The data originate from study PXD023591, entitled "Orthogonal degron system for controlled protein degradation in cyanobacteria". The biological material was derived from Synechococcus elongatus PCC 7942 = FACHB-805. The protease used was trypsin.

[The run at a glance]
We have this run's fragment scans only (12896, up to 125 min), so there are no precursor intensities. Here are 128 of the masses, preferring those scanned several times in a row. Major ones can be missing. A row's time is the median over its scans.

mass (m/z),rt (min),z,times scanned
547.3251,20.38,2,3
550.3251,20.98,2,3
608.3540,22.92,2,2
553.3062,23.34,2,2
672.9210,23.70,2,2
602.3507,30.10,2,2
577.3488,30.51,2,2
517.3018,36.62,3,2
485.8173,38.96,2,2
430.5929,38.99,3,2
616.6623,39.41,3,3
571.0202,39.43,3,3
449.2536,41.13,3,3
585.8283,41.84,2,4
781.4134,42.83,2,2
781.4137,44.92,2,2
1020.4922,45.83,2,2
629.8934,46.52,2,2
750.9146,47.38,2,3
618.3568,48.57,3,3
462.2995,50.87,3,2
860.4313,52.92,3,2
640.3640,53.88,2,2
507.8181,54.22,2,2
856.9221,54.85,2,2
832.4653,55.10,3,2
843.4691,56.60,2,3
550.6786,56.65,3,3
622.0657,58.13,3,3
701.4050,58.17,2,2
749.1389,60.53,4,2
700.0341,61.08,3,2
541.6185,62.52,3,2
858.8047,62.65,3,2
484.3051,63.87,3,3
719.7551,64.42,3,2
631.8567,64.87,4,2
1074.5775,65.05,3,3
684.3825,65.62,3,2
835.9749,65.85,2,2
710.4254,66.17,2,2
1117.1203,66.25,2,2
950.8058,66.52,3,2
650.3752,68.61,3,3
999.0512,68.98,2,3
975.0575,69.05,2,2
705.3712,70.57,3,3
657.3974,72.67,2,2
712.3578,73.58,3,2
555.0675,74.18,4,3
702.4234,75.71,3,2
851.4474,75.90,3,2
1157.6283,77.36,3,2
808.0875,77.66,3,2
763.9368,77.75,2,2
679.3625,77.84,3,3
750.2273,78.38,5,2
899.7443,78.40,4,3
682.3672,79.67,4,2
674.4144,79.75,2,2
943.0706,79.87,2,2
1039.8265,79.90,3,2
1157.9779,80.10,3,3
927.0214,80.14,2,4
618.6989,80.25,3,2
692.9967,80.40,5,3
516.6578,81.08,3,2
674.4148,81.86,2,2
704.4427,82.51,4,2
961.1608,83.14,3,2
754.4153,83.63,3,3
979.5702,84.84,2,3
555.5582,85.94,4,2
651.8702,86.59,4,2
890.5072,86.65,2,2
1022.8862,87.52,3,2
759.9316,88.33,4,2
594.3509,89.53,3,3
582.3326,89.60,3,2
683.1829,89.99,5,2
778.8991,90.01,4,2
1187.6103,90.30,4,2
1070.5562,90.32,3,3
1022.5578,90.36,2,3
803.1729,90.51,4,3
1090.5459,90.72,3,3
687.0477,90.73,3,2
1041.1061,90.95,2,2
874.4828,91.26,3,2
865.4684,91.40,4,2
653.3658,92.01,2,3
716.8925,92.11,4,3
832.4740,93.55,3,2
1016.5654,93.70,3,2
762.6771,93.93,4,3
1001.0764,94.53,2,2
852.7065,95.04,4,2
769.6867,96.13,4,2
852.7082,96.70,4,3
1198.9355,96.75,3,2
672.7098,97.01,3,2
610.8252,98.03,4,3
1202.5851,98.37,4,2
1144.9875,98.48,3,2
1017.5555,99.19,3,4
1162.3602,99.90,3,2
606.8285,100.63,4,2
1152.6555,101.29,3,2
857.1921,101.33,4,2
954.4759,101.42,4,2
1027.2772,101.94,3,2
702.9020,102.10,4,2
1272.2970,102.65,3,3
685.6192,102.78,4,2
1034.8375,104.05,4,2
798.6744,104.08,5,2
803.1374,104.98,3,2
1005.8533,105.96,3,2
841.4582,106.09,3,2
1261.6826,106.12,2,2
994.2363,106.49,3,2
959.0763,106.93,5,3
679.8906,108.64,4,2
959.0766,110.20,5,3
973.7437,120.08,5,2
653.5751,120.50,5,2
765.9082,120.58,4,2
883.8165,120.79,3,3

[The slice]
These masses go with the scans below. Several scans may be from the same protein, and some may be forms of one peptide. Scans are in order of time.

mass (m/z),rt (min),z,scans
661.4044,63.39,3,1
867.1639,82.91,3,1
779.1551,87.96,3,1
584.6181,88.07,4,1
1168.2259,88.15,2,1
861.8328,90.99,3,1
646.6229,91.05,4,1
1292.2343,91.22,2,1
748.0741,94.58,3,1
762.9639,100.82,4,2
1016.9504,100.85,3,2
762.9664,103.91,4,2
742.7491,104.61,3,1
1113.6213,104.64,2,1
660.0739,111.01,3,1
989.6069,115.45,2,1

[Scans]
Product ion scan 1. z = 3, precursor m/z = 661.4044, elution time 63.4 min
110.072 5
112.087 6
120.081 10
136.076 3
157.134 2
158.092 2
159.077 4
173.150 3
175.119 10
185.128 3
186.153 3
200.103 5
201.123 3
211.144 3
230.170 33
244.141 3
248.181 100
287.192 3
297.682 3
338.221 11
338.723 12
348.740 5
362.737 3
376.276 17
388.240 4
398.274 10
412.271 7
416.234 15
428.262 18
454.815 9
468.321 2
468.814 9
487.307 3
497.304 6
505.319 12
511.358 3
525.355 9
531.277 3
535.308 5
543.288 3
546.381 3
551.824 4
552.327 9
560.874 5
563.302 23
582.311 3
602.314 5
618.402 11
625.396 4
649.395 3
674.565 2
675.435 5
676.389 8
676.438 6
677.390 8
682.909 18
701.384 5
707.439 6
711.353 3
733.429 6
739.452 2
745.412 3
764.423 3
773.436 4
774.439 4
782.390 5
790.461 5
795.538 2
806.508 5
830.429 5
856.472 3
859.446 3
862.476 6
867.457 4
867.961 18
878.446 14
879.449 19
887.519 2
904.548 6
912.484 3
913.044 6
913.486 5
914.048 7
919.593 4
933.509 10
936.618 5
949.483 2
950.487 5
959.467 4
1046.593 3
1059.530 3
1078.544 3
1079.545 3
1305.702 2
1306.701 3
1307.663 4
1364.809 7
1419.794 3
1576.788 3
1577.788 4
Labelled peaks:
ion	m/z
R-NH3 immonium	112.087
tag ion	230.170
b4-NH3^2	297.682
b5^2	362.737
y1	376.276
b6^2	412.271
b7^2	468.814
y2-H2O	487.307
b3-NH3	497.304
y2	505.319
b8^2	525.355
b9^2	560.874
y3	618.402
b10^2	625.396
b11^2	682.909
b5-NH3	707.439
y4	733.429
b12^2	739.452
b6-NH3	806.508
y5	862.476
b7-NH3	919.593
y6	933.509
b7	936.618
y7	1046.593
b11	1364.809
Sequence: [+229.1629]-AGRPLVIIAEDIEK[+229.1629] - high, 99%
From: Chaperonin GroEL (groEL, P22879)

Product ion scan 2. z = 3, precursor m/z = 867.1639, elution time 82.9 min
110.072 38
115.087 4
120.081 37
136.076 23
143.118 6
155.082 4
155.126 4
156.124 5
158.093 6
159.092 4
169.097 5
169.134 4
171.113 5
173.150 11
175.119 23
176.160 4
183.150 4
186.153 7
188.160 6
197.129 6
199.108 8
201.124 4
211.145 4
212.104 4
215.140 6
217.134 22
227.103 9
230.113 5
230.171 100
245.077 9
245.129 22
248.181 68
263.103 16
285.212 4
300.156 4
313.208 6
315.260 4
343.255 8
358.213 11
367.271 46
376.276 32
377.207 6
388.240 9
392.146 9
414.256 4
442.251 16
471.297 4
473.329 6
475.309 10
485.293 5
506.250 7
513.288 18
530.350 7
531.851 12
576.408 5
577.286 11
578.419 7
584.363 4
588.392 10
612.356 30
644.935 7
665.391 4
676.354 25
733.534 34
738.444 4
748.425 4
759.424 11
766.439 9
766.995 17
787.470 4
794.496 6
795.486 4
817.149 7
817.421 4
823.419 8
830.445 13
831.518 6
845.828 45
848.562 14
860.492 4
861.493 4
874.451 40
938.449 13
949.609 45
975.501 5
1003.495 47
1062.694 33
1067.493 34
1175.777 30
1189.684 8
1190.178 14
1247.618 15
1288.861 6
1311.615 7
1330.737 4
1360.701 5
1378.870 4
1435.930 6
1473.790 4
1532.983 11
Labelled peaks:
ion	m/z
F immonium	120.081
tag ion	230.171
int(EAV)	300.156
int(PFI)	358.213
y2^2	367.271
y1	376.276
b1	377.207
int(FDE)	392.146
b2-CH4SO	442.251
int(PFIL)	471.297
y4^2	475.309
b2	506.250
b3-CH4SO	513.288
y5^2	531.851
b3	577.286
y6^2	588.392
b4-CH4SO	612.356
y7^2	644.935
b4	676.354
y2	733.534
b5-CH4SO	759.424
y9^2	766.995
b5	823.419
y10^2	831.518
p-CH4SO^3	845.828
y3	848.562
p-NH3^3	861.493
b6-CH4SO	874.451
b6	938.449
y4	949.609
b7-CH4SO	1003.495
y5	1062.694
b7	1067.493
y6	1175.777
b9-CH4SO	1247.618
y7	1288.861
b9	1311.615
b10-CH4SO	1360.701
y8	1435.930
b11-CH4SO	1473.790
y9	1532.983
Sequence: [+229.1629]-M[+15.9949]EAVFDEPFILITDK[+229.1629]K[+229.1629] - high, 99%
From: Chaperonin GroEL (groEL, P22879)

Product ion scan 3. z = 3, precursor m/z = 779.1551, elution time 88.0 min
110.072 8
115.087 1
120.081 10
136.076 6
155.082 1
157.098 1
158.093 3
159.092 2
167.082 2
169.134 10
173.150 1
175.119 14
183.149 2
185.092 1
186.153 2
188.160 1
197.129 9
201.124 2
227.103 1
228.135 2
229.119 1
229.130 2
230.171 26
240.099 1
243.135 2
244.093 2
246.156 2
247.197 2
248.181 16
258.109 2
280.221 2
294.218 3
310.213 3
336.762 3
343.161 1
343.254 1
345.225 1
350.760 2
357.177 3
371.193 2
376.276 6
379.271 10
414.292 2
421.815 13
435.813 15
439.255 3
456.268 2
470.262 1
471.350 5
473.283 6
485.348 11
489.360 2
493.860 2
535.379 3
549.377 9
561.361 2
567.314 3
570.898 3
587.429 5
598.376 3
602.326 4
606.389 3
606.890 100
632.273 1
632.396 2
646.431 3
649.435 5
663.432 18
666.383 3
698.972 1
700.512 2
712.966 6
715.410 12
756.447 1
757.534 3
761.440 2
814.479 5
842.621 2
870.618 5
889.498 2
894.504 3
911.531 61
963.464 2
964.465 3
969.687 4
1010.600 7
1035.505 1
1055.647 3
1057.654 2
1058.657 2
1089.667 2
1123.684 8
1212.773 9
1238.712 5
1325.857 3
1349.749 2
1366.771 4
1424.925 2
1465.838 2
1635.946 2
Labelled peaks:
ion	m/z
y1-NH3	158.093
int(VP-CO)	169.134
y1	175.119
int(VP)	197.129
int(DL-CO)	201.124
int(VQ)	228.135
int(DL)	229.119
y2-NH3	229.130
tag ion	230.171
int(EQ-H2O)	240.099
int(LE)	243.135
int(QD)	244.093
y2	246.156
int(EQ)	258.109
b1^2	294.218
int(LVP)	310.213
int(VQD)	343.161
y3	345.225
b2^2	350.760
int(QDL)	357.177
int(LEQ)	371.193
b3^2	379.271
b4^2	435.813
int(PVLE)	439.255
y8^2	456.268
int(VLEQ)	470.262
y4	473.283
b5^2	485.348
b6^2	549.377
int(PVLEQ)	567.314
b1	587.429
b7-NH3^2	598.376
y5	602.326
b7^2	606.890
b8^2	663.432
int(PVLEQV)	666.383
b2	700.512
b9^2	712.966
y6	715.410
b3	757.534
y7	814.479
a4	842.621
b4	870.618
y8-NH3	894.504
y8	911.531
b5	969.687
y9	1010.600
y10	1123.684
b7	1212.773
y11	1238.712
b8	1325.857
y12-NH3	1349.749
y12	1366.771
b9	1424.925
y13	1465.838
y15	1635.946
Sequence: [+229.1629]-K[+229.1629]IGLVQDLVPVLEQVAR - high, 99%
From: Chaperonin GroEL (groEL, P22879)

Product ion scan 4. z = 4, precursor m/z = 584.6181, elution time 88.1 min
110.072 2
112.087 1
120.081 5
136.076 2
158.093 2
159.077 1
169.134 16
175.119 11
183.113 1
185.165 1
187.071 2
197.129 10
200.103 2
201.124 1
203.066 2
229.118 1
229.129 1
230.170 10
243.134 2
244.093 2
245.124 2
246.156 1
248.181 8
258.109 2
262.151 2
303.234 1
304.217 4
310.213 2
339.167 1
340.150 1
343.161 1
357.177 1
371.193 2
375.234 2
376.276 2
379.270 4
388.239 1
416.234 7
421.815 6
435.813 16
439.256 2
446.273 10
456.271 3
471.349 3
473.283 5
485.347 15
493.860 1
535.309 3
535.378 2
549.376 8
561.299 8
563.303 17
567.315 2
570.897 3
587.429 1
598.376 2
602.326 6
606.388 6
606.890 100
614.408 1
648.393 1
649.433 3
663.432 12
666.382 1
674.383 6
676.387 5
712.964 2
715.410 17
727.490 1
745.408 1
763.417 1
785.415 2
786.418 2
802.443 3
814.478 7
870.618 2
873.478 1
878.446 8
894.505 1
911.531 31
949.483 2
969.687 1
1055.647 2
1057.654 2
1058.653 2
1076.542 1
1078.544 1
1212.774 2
Same neutral mass as scan 3, at another charge and at about the same time. Shared peaks include scan 3's y1, y2, y4, y5, y6, y7, y8 and y8^2.
Labelled peaks:
ion	m/z
R-NH3 immonium	112.087
y1-NH3	158.093
int(VP-CO)	169.134
y1	175.119
int(VP)	197.129
int(DL-CO)	201.124
int(DL)	229.118
y2-NH3	229.129
tag ion	230.170
int(LE)	243.134
int(QD)	244.093
y2	246.156
int(EQ)	258.109
int(LVP)	310.213
int(VQD)	343.161
int(QDL)	357.177
int(LEQ)	371.193
b3^2	379.270
b4^2	435.813
int(PVLE)	439.256
y8^2	456.271
y4	473.283
b5^2	485.347
b6^2	549.376
int(PVLEQ)	567.315
b1	587.429
b7-NH3^2	598.376
y5	602.326
b7^2	606.890
b8^2	663.432
int(PVLEQV)	666.382
b9^2	712.964
y6	715.410
y7	814.478
b4	870.618
y8-NH3	894.505
y8	911.531
b5	969.687
b7	1212.774
Sequence: [+229.1629]-K[+229.1629]IGLVQDLVPVLEQVAR - high, 99%
From: Chaperonin GroEL (groEL, P22879)
Likely also present: [+229.1629]-GEFLSDAQLDALSR [z=3] - y2 262.151, y3 375.234, b2 416.234, y4 446.273, y5 561.299, b3 563.303, y6 674.383, b4 676.387, b5 763.417, y7 802.443, y8 873.478, b6 878.446, b7 949.483

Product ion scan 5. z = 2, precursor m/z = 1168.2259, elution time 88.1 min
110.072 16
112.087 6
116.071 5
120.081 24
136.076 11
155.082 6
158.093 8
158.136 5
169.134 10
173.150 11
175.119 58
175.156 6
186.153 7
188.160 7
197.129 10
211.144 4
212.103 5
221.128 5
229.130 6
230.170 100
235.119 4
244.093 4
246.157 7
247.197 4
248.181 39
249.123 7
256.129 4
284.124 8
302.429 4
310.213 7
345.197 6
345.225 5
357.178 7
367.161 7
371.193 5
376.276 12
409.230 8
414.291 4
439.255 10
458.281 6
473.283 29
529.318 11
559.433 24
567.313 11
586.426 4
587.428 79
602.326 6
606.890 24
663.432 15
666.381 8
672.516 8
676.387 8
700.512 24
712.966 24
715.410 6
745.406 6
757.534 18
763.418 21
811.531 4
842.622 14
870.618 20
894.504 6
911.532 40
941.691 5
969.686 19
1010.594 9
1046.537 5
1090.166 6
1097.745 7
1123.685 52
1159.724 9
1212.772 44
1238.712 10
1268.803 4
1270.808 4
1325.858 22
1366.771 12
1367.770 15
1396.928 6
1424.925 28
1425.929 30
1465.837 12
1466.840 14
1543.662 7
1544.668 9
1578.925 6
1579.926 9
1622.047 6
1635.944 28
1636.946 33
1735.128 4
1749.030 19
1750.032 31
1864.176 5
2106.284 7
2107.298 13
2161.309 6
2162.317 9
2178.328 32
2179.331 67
Same neutral mass as scan 4, at another charge and at about the same time. The peaks in common include scan 4's b8^2, b9^2, y1, y2, y4, y5, y6 and y8.
Labelled peaks:
ion	m/z
R-NH3 immonium	112.087
y1-NH3	158.093
int(VP-CO)	169.134
y1	175.119
int(VP)	197.129
y2-NH3	229.130
tag ion	230.170
int(QD)	244.093
y2	246.157
int(LVP)	310.213
y3	345.225
int(QDL)	357.178
int(LEQ)	371.193
int(PVLE)	439.255
y4	473.283
a1	559.433
int(PVLEQ)	567.313
b1	587.428
y5	602.326
b8^2	663.432
int(PVLEQV)	666.381
a2	672.516
b2	700.512
b9^2	712.966
y6	715.410
b3	757.534
a4	842.622
b4	870.618
y8-NH3	894.504
y8	911.532
a5	941.691
b5	969.686
y9	1010.594
b6	1097.745
y10	1123.685
p-NH3^2	1159.724
b7	1212.772
y11	1238.712
b8	1325.858
y12	1366.771
y12 isotope	1367.770
a9	1396.928
b9	1424.925
b9 isotope	1425.929
y13	1465.837
y13 isotope	1466.840
y14	1578.925
y14 isotope	1579.926
y15	1635.944
y15 isotope	1636.946
y16	1749.030
y16 isotope	1750.032
Sequence: [+229.1629]-K[+229.1629]IGLVQDLVPVLEQVAR - high, 99%
From: Chaperonin GroEL (groEL, P22879)

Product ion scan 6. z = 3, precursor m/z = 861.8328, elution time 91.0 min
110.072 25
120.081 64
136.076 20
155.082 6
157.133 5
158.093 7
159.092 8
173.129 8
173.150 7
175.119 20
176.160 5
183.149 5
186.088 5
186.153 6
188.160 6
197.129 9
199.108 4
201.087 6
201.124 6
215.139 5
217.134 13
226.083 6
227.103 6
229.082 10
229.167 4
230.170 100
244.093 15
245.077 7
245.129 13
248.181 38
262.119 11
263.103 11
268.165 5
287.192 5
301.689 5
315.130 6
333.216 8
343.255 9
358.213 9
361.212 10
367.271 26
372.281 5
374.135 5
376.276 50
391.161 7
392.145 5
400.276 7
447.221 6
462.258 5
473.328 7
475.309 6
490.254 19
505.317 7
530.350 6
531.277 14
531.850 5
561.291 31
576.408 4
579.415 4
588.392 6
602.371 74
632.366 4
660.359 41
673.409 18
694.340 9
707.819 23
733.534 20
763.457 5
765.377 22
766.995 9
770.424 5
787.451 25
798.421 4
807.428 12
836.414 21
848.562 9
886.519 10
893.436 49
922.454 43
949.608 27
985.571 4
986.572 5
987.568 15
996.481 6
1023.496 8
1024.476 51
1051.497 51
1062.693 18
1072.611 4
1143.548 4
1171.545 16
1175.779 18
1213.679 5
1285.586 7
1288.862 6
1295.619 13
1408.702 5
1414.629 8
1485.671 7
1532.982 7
Compared with scan 2, this peptide measures about 15.99 Da lighter. The peaks in common include scan 2's y4^2, y5, y5^2, y6, y6^2, y7, y9 and y9^2. Moved by the same mass: that scan's b1 to 361.212, b2 to 490.254, b3 to 561.291, b4 to 660.359, b5 to 807.428.
Labelled peaks:
ion	m/z
F immonium	120.081
tag ion	230.170
a1	333.216
int(PFI)	358.213
b1	361.212
y2^2	367.271
int(FDE-H2O)	374.135
y1	376.276
int(FDE)	392.145
int(EAVF)	447.221
a2	462.258
y4^2	475.309
b2	490.254
y5^2	531.850
b3	561.291
y6^2	588.392
a4	632.366
b4	660.359
y2	733.534
y9^2	766.995
b5	807.428
y3	848.562
b6	922.454
y4	949.608
a7	1023.496
b7	1051.497
y5	1062.693
y6	1175.779
y7	1288.862
b9	1295.619
b10	1408.702
y9	1532.982
Sequence: [+229.1629]-MEAVFDEPFILITDK[+229.1629]K[+229.1629] - high, 99%
From: Chaperonin GroEL (groEL, P22879)
Likely also present: [+229.1629]-WDYAAGMFNEAITVNAPEK[+229.1629] [z=3] - y2 505.317, b2 531.277, y3 602.371, y4 673.409, b3 694.340, b4 765.377, y5 787.451, b5 836.414, y6 886.519, b6 893.436, y7 987.568, b7 1024.476, b8 1171.545, b9 1285.586, b10 1414.629, b11 1485.671

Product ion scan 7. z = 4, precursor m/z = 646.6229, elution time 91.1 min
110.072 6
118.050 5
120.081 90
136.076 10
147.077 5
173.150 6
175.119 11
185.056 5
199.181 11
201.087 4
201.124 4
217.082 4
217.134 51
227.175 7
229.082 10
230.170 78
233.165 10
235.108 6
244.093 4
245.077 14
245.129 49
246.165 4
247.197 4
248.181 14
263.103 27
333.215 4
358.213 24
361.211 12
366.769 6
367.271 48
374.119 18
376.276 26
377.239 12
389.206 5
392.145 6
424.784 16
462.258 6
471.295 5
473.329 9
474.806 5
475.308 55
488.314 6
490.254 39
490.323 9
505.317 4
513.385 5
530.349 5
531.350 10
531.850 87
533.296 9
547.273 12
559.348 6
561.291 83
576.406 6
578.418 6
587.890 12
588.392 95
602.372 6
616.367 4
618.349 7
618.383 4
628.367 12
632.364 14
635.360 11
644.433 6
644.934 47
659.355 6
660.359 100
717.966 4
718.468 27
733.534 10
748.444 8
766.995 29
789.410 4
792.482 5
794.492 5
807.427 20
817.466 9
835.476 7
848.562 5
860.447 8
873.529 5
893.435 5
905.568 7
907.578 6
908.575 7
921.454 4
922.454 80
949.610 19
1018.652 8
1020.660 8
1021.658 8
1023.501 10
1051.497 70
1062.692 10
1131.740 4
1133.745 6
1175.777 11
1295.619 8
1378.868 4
The same neutral mass as scan 6, at another charge and at about the same time. Shared peaks include scan 6's y3, y4, y4^2, y5, y5^2, y6, y6^2 and y9^2.
Labelled peaks:
ion	m/z
F immonium	120.081
int(IL-CO)	199.181
int(EA)	201.087
int(TD)	217.082
int(PF-CO)	217.134
int(IL)	227.175
tag ion	230.170
int(FD-CO)	235.108
int(DE)	245.077
int(PF)	245.129
int(FD)	263.103
a1	333.215
int(PFI)	358.213
b1	361.211
y2^2	367.271
y1	376.276
int(FDE)	392.145
y3^2	424.784
a2	462.258
int(PFIL)	471.295
y4^2	475.308
b2	490.254
y5^2	531.850
a3	533.296
b3	561.291
y6^2	588.392
a4	632.364
y7^2	644.934
b4	660.359
y8^2	718.468
y2	733.534
y9^2	766.995
b5-H2O	789.410
b5	807.427
y3	848.562
b6	922.454
y4	949.610
a7	1023.501
b7	1051.497
y5	1062.692
y6	1175.777
b9	1295.619
Sequence: [+229.1629]-MEAVFDEPFILITDK[+229.1629]K[+229.1629] - high, 99%
From: Chaperonin GroEL (groEL, P22879)

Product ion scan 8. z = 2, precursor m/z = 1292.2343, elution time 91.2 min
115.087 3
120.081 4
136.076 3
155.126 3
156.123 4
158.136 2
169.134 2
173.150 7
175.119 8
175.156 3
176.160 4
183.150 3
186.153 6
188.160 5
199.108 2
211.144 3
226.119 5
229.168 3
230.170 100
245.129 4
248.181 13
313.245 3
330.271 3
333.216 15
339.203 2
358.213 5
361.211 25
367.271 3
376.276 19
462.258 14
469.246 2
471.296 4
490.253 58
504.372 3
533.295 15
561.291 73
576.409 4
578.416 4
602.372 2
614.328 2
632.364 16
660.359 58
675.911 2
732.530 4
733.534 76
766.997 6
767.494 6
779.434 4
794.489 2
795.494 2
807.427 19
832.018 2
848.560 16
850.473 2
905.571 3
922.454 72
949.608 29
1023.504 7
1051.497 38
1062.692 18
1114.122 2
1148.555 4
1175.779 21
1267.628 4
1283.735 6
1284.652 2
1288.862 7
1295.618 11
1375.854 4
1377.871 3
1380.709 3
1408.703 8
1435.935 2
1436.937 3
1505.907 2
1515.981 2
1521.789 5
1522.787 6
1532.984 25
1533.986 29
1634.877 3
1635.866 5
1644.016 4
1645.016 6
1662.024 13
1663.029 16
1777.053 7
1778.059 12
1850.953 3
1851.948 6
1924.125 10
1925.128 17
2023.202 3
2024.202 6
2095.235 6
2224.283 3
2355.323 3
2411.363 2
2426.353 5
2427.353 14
Same neutral mass as scan 7, at another charge and at about the same time. The peaks in common include scan 7's b9, y1, y2, y3, y4, y5, y6 and y9^2.
Labelled peaks:
ion	m/z
F immonium	120.081
tag ion	230.170
int(PF)	245.129
a1	333.216
int(PFI)	358.213
b1	361.211
y1	376.276
a2	462.258
int(PFIL)	471.296
b2	490.253
a3	533.295
b3	561.291
a4	632.364
b4	660.359
y2	733.534
y9^2	766.997
y9^2 isotope	767.494
a5	779.434
b5	807.427
y3	848.560
b6	922.454
y4	949.608
a7	1023.504
b7	1051.497
y5	1062.692
b8	1148.555
y6	1175.779
a9	1267.628
p-NH3^2	1283.735
y7	1288.862
b9	1295.618
a10	1380.709
b10	1408.703
y8	1435.935
y8 isotope	1436.937
b11	1521.789
b11 isotope	1522.787
y9	1532.984
y9 isotope	1533.986
b12	1634.877
y10-H2O	1644.016
y10-H2O isotope	1645.016
y10	1662.024
y10 isotope	1663.029
y11	1777.053
y11 isotope	1778.059
b14	1850.953
b14 isotope	1851.948
y12	1924.125
y12 isotope	1925.128
y13	2023.202
y13 isotope	2024.202
Sequence: [+229.1629]-MEAVFDEPFILITDK[+229.1629]K[+229.1629] - high, 99%
From: Chaperonin GroEL (groEL, P22879)

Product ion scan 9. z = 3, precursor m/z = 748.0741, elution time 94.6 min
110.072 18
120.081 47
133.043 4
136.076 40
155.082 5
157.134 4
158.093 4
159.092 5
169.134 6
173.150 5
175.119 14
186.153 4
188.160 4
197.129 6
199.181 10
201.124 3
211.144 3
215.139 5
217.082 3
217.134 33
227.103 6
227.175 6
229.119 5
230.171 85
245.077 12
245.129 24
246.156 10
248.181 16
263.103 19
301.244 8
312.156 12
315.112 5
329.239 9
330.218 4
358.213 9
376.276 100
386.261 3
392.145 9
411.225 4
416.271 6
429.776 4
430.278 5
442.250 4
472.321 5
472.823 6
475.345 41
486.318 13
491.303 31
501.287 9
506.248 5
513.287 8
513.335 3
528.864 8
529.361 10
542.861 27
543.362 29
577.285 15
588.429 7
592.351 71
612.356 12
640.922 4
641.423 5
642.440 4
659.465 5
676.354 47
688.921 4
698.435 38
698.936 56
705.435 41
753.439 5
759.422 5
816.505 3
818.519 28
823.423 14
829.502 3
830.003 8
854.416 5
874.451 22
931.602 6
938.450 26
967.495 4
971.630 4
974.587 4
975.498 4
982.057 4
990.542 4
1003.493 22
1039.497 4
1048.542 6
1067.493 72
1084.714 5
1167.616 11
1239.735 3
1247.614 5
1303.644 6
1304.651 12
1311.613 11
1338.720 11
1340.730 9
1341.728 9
Against scan 2, the neutral mass is about 357.27 Da lighter. Shared peaks include that scan's b2, b3, b4, b5, b6, b7, b9 and y1. Shifted by that mass: scan 2's y3 to 491.303 (y2 here), y4 to 592.351 (y3 here), y5 to 705.435 (y4 here), y6 to 818.519 (y5 here), y7 to 931.602 (y6 here).
Labelled peaks:
ion	m/z
F immonium	120.081
tag ion	230.171
y2^2	246.156
int(PFI)	358.213
y1	376.276
int(FDE)	392.145
b2-CH4SO	442.250
y2	491.303
b2	506.248
b3-CH4SO	513.287
b3	577.285
y3	592.351
b4-CH4SO	612.356
b4	676.354
y4	705.435
b5-CH4SO	759.422
y5	818.519
b5	823.423
b6-CH4SO	874.451
y6	931.602
b6	938.450
b7-CH4SO	1003.493
a7	1039.497
b7	1067.493
b9-CH4SO	1247.614
b9	1311.613
Sequence: [+229.1629]-M[+15.9949]EAVFDEPFILITDK[+229.1629] - high, 99%
From: Chaperonin GroEL (groEL, P22879)
Likely also present: [+229.1629]-GVDK[+229.1629]LLPVDVYIPGC[+57.0215]PPRPEAIIDAIVK[+229.1629] [z=5] - b2 386.261, y2 475.345, b3 501.287, y3 588.429, y4 659.465, b5 971.630, b6 1084.714

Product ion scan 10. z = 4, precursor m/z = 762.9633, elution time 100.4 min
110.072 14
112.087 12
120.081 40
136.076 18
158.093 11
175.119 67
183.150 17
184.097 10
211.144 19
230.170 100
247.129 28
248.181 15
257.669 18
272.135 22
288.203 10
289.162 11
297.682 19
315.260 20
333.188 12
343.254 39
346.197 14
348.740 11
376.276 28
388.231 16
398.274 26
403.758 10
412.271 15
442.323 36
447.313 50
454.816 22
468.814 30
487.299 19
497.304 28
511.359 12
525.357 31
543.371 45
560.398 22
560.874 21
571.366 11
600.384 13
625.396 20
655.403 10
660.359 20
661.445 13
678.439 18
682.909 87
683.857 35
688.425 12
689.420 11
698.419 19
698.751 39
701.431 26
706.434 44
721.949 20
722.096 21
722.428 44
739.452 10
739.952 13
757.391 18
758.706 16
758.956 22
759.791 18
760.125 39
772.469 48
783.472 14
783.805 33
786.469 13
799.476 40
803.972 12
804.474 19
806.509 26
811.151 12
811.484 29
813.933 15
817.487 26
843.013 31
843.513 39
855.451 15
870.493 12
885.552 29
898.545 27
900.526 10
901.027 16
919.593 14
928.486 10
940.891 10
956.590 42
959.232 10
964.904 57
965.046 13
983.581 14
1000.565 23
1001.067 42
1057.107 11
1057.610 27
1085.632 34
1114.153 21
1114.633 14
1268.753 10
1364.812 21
Against scan 1, the neutral mass is about 1066.63 Da heavier. The peaks in common include scan 1's b6^2, b7^2, b8^2, b9^2, b10^2, b11, b11^2 and b12^2.
Labelled peaks:
ion	m/z
R-NH3 immonium	112.087
y1-NH3	158.093
y1	175.119
tag ion	230.170
b3^2	257.669
y2-NH3	272.135
y2	289.162
b4-NH3^2	297.682
y3	388.231
b6-NH3^2	403.758
b6^2	412.271
b7^2	468.814
y4	487.299
b3-NH3	497.304
b8^2	525.357
b9^2	560.874
y5	600.384
b10^2	625.396
b14^3	655.403
b11^2	682.909
b15^3	698.419
b15^3 isotope	698.751
y6	701.431
y11^2	721.949
b16^3	722.096
b16^3 isotope	722.428
b12^2	739.452
b12^2 isotope	739.952
p-NH3^4	758.706
p-NH3^4 isotope	758.956
b17^3	759.791
b17^3 isotope	760.125
y7	772.469
b18^3	783.472
b18^3 isotope	783.805
y12^2	786.469
b13^2	803.972
b13^2 isotope	804.474
b6-NH3	806.509
y13^2	843.013
y13^2 isotope	843.513
y8	885.552
y14^2	900.526
y14^2 isotope	901.027
b7-NH3	919.593
y9	956.590
y15^2	965.046
y16^2	1000.565
y16^2 isotope	1001.067
y17^2	1057.107
y17^2 isotope	1057.610
y10	1085.632
b11	1364.812
Sequence: [+229.1629]-AGRPLVIIAEDIEK[+229.1629]EALATLVVNR - high, 99%
From: Chaperonin GroEL (groEL, P22879)

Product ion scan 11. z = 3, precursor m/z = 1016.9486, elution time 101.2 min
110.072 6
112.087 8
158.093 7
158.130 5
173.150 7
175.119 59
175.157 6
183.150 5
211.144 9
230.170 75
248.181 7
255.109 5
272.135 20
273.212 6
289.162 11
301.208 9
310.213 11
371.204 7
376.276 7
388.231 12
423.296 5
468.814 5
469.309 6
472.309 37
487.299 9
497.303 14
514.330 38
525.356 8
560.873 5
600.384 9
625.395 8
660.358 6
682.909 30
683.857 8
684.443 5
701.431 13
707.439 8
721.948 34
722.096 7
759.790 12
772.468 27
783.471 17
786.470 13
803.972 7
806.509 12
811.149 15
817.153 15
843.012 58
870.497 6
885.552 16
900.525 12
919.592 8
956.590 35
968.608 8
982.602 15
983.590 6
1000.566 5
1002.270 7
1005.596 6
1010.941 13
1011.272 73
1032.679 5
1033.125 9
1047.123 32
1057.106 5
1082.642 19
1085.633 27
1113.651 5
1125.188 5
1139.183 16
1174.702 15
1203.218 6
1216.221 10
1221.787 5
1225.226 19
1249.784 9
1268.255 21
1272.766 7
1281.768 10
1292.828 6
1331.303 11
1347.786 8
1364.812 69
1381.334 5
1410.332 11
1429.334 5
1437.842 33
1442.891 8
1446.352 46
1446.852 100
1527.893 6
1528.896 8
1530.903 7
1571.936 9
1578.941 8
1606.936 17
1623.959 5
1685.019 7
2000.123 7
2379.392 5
Same neutral mass as scan 10, at another charge. Recurring here: that scan's y9, y10, y11^2, y12^2, y13^2, y14^2, y16^2 and y17^2.
Labelled peaks:
ion	m/z
R-NH3 immonium	112.087
y1-NH3	158.093
y1	175.119
int(PL-CO)	183.150
int(PL)	211.144
tag ion	230.170
y2-NH3	272.135
a1	273.212
y2	289.162
b1	301.208
int(PLV)	310.213
y3-NH3	371.204
y3	388.231
int(PLVI)	423.296
b7^2	468.814
y4	487.299
b3-NH3	497.303
b3	514.330
b8^2	525.356
b9^2	560.873
y5	600.384
b10^2	625.395
b11^2	682.909
y6	701.431
b5-NH3	707.439
y11^2	721.948
y7	772.468
y12^2	786.470
b13^2	803.972
b6-NH3	806.509
y13^2	843.012
y8	885.552
y14^2	900.525
b7-NH3	919.592
y9	956.590
b14^2	982.602
y16^2	1000.566
p-H2O^3	1010.941
p-NH3^3	1011.272
b8-NH3	1032.679
b15^2	1047.123
y17^2	1057.106
b16^2	1082.642
y10	1085.633
y18^2	1113.651
b17^2	1139.183
b18^2	1174.702
b19-H2O^2	1216.221
a10	1221.787
b19^2	1225.226
b10	1249.784
y21^2	1268.255
b20-H2O^2	1272.766
b20^2	1281.768
b21^2	1331.303
b11-NH3	1347.786
b11	1364.812
b23-NH3^2	1429.334
y11	1442.891
y12	1571.936
a13	1578.941
b13	1606.936
y13	1685.019
y16	2000.123
Sequence: [+229.1629]-AGRPLVIIAEDIEK[+229.1629]EALATLVVNR - high, 99%
From: Chaperonin GroEL (groEL, P22879)

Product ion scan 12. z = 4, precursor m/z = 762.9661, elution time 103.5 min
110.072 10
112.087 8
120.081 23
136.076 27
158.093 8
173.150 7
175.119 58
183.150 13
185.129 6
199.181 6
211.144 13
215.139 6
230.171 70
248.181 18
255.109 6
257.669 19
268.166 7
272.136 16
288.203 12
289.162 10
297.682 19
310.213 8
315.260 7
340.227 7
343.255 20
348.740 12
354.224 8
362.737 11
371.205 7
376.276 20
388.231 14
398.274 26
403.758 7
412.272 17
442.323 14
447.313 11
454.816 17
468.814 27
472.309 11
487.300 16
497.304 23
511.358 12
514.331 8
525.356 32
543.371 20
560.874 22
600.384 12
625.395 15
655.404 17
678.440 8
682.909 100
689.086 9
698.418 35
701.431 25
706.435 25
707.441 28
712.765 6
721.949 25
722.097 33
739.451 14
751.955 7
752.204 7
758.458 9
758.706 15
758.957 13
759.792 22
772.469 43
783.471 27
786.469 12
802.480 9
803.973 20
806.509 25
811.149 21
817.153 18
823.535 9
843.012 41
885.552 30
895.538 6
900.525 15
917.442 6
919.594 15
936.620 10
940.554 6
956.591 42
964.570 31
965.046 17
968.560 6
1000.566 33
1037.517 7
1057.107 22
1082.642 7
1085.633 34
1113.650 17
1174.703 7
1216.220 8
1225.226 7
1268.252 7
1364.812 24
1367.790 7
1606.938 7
Same precursor as scan 10, but 3 min later. Recurring here: scan 10's y10, y11^2, y12^2, y13^2, y14^2, y15^2, y16^2 and y17^2.
Labelled peaks:
ion	m/z
R-NH3 immonium	112.087
y1-NH3	158.093
y1	175.119
int(PL-CO)	183.150
int(IA)	185.129
int(PL)	211.144
int(TL)	215.139
tag ion	230.171
b3^2	257.669
y2-NH3	272.136
y2	289.162
b4-NH3^2	297.682
int(PLV)	310.213
b5-NH3^2	354.224
b5^2	362.737
y3-NH3	371.205
y3	388.231
b6-NH3^2	403.758
b6^2	412.272
b7^2	468.814
y4	487.300
b3-NH3	497.304
b3	514.331
b8^2	525.356
b9^2	560.874
y5	600.384
b10^2	625.395
b14^3	655.404
b11^2	682.909
b15^3	698.418
y6	701.431
b5-NH3	707.441
y11^2	721.949
b16^3	722.097
b12^2	739.451
p-H2O^4	758.458
p-NH3^4	758.706
p-NH3^4 isotope	758.957
b17^3	759.792
y7	772.469
b18^3	783.471
y12^2	786.469
b13^2	803.973
b6-NH3	806.509
b19^3	817.153
b6	823.535
y13^2	843.012
y8	885.552
y14^2	900.525
b7-NH3	919.594
b7	936.620
y9	956.591
y15^2	965.046
y16^2	1000.566
y17^2	1057.107
b16^2	1082.642
y10	1085.633
y18^2	1113.650
b18^2	1174.703
b19-H2O^2	1216.220
b19^2	1225.226
y21^2	1268.252
b11	1364.812
b13	1606.938
Sequence: [+229.1629]-AGRPLVIIAEDIEK[+229.1629]EALATLVVNR - high, 99%
From: Chaperonin GroEL (groEL, P22879)

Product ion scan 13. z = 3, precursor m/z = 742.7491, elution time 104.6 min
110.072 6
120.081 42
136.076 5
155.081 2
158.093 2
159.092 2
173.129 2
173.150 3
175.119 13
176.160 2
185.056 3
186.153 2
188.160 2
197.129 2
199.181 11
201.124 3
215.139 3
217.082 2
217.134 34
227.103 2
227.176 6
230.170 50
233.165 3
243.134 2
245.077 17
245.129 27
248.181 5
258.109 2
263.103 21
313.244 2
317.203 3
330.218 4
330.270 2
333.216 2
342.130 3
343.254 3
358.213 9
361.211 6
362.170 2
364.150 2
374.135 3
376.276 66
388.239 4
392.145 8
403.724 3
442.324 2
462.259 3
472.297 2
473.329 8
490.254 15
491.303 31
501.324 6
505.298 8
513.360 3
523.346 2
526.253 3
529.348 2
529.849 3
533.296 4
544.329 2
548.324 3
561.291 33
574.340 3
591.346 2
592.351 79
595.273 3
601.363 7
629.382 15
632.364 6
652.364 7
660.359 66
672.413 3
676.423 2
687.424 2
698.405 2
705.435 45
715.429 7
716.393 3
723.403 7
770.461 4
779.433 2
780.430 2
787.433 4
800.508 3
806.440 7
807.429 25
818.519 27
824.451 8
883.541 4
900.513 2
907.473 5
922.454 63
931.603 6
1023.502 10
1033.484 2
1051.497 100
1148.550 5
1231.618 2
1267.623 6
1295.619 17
Against scan 9, the neutral mass is about 15.98 Da lighter. Shared peaks include scan 9's y1, y2, y3, y4, y5 and y6. Shifted by that mass: scan 9's b6 to 922.454, b7 to 1051.497, b9 to 1295.619.
Labelled peaks:
ion	m/z
F immonium	120.081
int(IT-H2O)	197.129
int(IL-CO)	199.181
int(IT)	215.139
int(TD)	217.082
int(PF-CO)	217.134
int(EP)	227.103
int(IL)	227.176
tag ion	230.170
int(DE)	245.077
int(PF)	245.129
int(FD)	263.103
a1	333.216
int(DEP)	342.130
int(PFI)	358.213
b1	361.211
int(VFD)	362.170
int(FDE-H2O)	374.135
y1	376.276
int(FDE)	392.145
a2	462.259
b2	490.254
y2	491.303
a3	533.296
b3	561.291
y3-H2O	574.340
y3	592.351
a4	632.364
b4	660.359
y4-H2O	687.424
y4	705.435
a5	779.433
y5-H2O	800.508
b5	807.429
y5	818.519
b6	922.454
y6	931.603
a7	1023.502
b7-H2O	1033.484
b7	1051.497
b8	1148.550
a9	1267.623
b9	1295.619
Sequence: [+229.1629]-MEAVFDEPFILITDK[+229.1629] - fairly high, 90%
From: Chaperonin GroEL (groEL, P22879)

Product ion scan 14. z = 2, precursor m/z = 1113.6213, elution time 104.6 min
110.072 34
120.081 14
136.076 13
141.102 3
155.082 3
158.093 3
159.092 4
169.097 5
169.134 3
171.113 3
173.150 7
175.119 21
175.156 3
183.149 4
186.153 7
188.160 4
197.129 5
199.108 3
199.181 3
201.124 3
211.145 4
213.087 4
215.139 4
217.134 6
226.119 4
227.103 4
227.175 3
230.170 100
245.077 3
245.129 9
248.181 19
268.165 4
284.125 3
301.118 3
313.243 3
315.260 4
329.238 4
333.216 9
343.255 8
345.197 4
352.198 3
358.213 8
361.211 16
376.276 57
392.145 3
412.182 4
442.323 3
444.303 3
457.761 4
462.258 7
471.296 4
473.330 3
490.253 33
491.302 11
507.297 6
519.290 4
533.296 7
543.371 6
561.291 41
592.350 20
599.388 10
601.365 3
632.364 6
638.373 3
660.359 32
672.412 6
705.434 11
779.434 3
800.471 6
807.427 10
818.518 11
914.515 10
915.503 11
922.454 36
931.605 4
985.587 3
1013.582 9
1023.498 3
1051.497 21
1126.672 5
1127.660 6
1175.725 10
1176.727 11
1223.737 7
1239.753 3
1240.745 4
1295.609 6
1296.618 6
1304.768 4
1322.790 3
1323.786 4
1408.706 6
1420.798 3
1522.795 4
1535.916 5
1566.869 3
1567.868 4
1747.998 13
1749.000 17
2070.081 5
The same neutral mass as scan 13, in a different charge state and at about the same time. The peaks in common include that scan's b7, b9, y1, y2, y3, y4, y5 and y6.
Labelled peaks:
ion	m/z
F immonium	120.081
int(AV)	171.113
int(IT-H2O)	197.129
int(EP-CO)	199.108
int(IL-CO)	199.181
int(IT)	215.139
int(PF-CO)	217.134
int(EP)	227.103
int(IL)	227.175
tag ion	230.170
int(DE)	245.077
int(PF)	245.129
a1	333.216
int(PFI)	358.213
b1	361.211
y1	376.276
int(FDE)	392.145
a2	462.258
int(PFIL)	471.296
b2	490.253
y2	491.302
a3	533.296
b3	561.291
y3	592.350
a4	632.364
b4	660.359
y4	705.434
a5	779.434
b5	807.427
y5	818.518
b6	922.454
y6	931.605
a7	1023.498
b7	1051.497
y8	1175.725
y8 isotope	1176.727
b9	1295.609
b9 isotope	1296.618
y9	1304.768
b10	1408.706
y11	1566.869
y11 isotope	1567.868
Sequence: [+229.1629]-MEAVFDEPFILITDK[+229.1629] - fairly high, 90%
From: Chaperonin GroEL (groEL, P22879)
Likely also present: [+229.1629]-LTVEQNVILTHIPDAQLPTLLAEPLLTR [z=3] - y1 175.119, b2 444.303, b3 543.371, y5 599.388, b4 672.412, b5 800.471, b6 914.515, b7 1013.582, b8 1126.672, y11 1223.737, b9 1239.753, y14 1535.916, y16 1747.998

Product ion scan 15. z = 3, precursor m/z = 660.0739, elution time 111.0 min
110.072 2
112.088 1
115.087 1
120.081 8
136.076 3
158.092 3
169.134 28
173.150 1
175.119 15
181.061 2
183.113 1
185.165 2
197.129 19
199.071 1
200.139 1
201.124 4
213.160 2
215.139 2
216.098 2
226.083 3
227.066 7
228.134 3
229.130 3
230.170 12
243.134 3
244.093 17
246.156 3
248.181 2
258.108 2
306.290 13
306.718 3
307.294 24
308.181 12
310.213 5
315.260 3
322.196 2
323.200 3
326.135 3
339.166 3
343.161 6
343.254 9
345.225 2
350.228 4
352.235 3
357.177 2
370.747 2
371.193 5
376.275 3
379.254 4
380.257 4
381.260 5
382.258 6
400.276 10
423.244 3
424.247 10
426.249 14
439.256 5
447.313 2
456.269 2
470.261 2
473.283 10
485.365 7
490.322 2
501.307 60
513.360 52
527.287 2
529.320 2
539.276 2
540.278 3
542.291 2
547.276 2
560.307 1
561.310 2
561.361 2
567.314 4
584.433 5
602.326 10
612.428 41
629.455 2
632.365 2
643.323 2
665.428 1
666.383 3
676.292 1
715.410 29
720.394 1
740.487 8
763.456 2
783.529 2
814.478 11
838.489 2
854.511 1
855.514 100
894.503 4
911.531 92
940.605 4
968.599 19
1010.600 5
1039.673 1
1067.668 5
Compared with scan 5, the neutral mass is about 357.24 Da lighter. Shared peaks include scan 5's y1, y2, y3, y4, y5, y6, y8 and y9. Moved by the same mass: that scan's b8 to 968.599 (b7 here), b9 to 1067.668 (b8 here).
Labelled peaks:
ion	m/z
R-NH3 immonium	112.088
y1-NH3	158.092
int(VP-CO)	169.134
y1	175.119
int(LV-CO)	185.165
int(VP)	197.129
int(VQ-CO)	200.139
int(LV)	213.160
int(LE-CO)	215.139
int(QD-CO)	216.098
int(VQ)	228.134
y2-NH3	229.130
tag ion	230.170
int(LE)	243.134
int(QD)	244.093
y2	246.156
int(EQ)	258.108
int(LVP)	310.213
a1	315.260
int(VQD)	343.161
b1	343.254
y3	345.225
int(QDL)	357.177
int(LEQ)	371.193
b2	400.276
int(PVLE)	439.256
y8^2	456.269
int(VLEQ)	470.261
y4	473.283
a3	485.365
b3	513.360
int(PVLEQ)	567.314
a4	584.433
y5	602.326
b4	612.428
int(PVLEQV)	666.383
y6	715.410
b5	740.487
y7	814.478
b6-NH3	838.489
b6	855.514
y8-NH3	894.503
y8	911.531
a7	940.605
b7	968.599
y9	1010.600
a8	1039.673
b8	1067.668
Sequence: [+229.1629]-IGLVQDLVPVLEQVAR - fairly high, 90%
From: Chaperonin GroEL (groEL, P22879)

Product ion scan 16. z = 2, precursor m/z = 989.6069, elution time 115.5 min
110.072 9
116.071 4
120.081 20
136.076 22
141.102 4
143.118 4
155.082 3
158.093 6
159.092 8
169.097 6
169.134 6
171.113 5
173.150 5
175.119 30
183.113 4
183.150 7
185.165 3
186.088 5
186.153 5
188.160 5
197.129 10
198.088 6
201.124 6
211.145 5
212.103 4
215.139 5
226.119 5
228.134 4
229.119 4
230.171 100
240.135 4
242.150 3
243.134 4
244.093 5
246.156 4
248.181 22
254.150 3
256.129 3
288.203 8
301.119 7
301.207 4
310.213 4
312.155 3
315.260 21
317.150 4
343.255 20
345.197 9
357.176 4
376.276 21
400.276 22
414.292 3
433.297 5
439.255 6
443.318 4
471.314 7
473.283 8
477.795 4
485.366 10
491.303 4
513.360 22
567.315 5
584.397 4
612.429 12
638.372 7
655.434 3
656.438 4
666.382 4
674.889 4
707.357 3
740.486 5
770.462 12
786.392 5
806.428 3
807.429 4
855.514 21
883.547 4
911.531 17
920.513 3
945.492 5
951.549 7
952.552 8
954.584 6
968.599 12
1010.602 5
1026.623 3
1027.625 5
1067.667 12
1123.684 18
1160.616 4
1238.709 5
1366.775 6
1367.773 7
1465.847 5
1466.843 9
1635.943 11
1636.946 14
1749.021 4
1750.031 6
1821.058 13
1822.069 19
The same neutral mass as scan 15, at another charge, but 4 min later. The peaks in common include scan 15's b6, b7, b8, y1, y2, y4, y8 and y9.
Labelled peaks:
ion	m/z
y1-NH3	158.093
y1	175.119
tag ion	230.171
y2	246.156
int(LVP)	310.213
a1	315.260
b1	343.255
int(QDL)	357.176
b2	400.276
int(PVLE)	439.255
y4	473.283
a3	485.366
b3	513.360
int(PVLEQ)	567.315
b4	612.429
int(PVLEQV)	666.382
y12-H2O^2	674.889
b5	740.486
b6	855.514
y8	911.531
b7	968.599
y9	1010.602
b8	1067.667
y10	1123.684
y11	1238.709
y12	1366.775
y12 isotope	1367.773
y13	1465.847
y13 isotope	1466.843
y15	1635.943
y15 isotope	1636.946
Sequence: [+229.1629]-IGLVQDLVPVLEQVAR - fairly high, 90%
From: Chaperonin GroEL (groEL, P22879)

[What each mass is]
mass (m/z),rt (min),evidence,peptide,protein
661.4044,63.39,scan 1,[+229.1629]-AGRPLVIIAEDIEK[+229.1629],groEL
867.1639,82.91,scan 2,[+229.1629]-M[+15.9949]EAVFDEPFILITDK[+229.1629]K[+229.1629],groEL
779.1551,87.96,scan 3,[+229.1629]-K[+229.1629]IGLVQDLVPVLEQVAR,groEL
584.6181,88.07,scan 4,[+229.1629]-K[+229.1629]IGLVQDLVPVLEQVAR,groEL
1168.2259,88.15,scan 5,[+229.1629]-K[+229.1629]IGLVQDLVPVLEQVAR,groEL
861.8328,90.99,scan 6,[+229.1629]-MEAVFDEPFILITDK[+229.1629]K[+229.1629],groEL
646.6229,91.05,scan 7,[+229.1629]-MEAVFDEPFILITDK[+229.1629]K[+229.1629],groEL
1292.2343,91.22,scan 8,[+229.1629]-MEAVFDEPFILITDK[+229.1629]K[+229.1629],groEL
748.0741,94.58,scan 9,[+229.1629]-M[+15.9949]EAVFDEPFILITDK[+229.1629],groEL
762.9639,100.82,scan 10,[+229.1629]-AGRPLVIIAEDIEK[+229.1629]EALATLVVNR,groEL
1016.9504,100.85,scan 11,[+229.1629]-AGRPLVIIAEDIEK[+229.1629]EALATLVVNR,groEL
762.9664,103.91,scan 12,[+229.1629]-AGRPLVIIAEDIEK[+229.1629]EALATLVVNR,groEL
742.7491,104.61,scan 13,[+229.1629]-MEAVFDEPFILITDK[+229.1629],groEL
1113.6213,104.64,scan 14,[+229.1629]-MEAVFDEPFILITDK[+229.1629],groEL
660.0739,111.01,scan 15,[+229.1629]-IGLVQDLVPVLEQVAR,groEL
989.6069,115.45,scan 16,[+229.1629]-IGLVQDLVPVLEQVAR,groEL

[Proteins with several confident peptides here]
- Scans 1, 2, 3, 4, 5, 6, 7, 8, 9, 10, 11, 12, 13, 14, 15 and 16: 6 peptides of Chaperonin GroEL (groEL, P22879). These scans cover residues 210-265 of its 544 residues.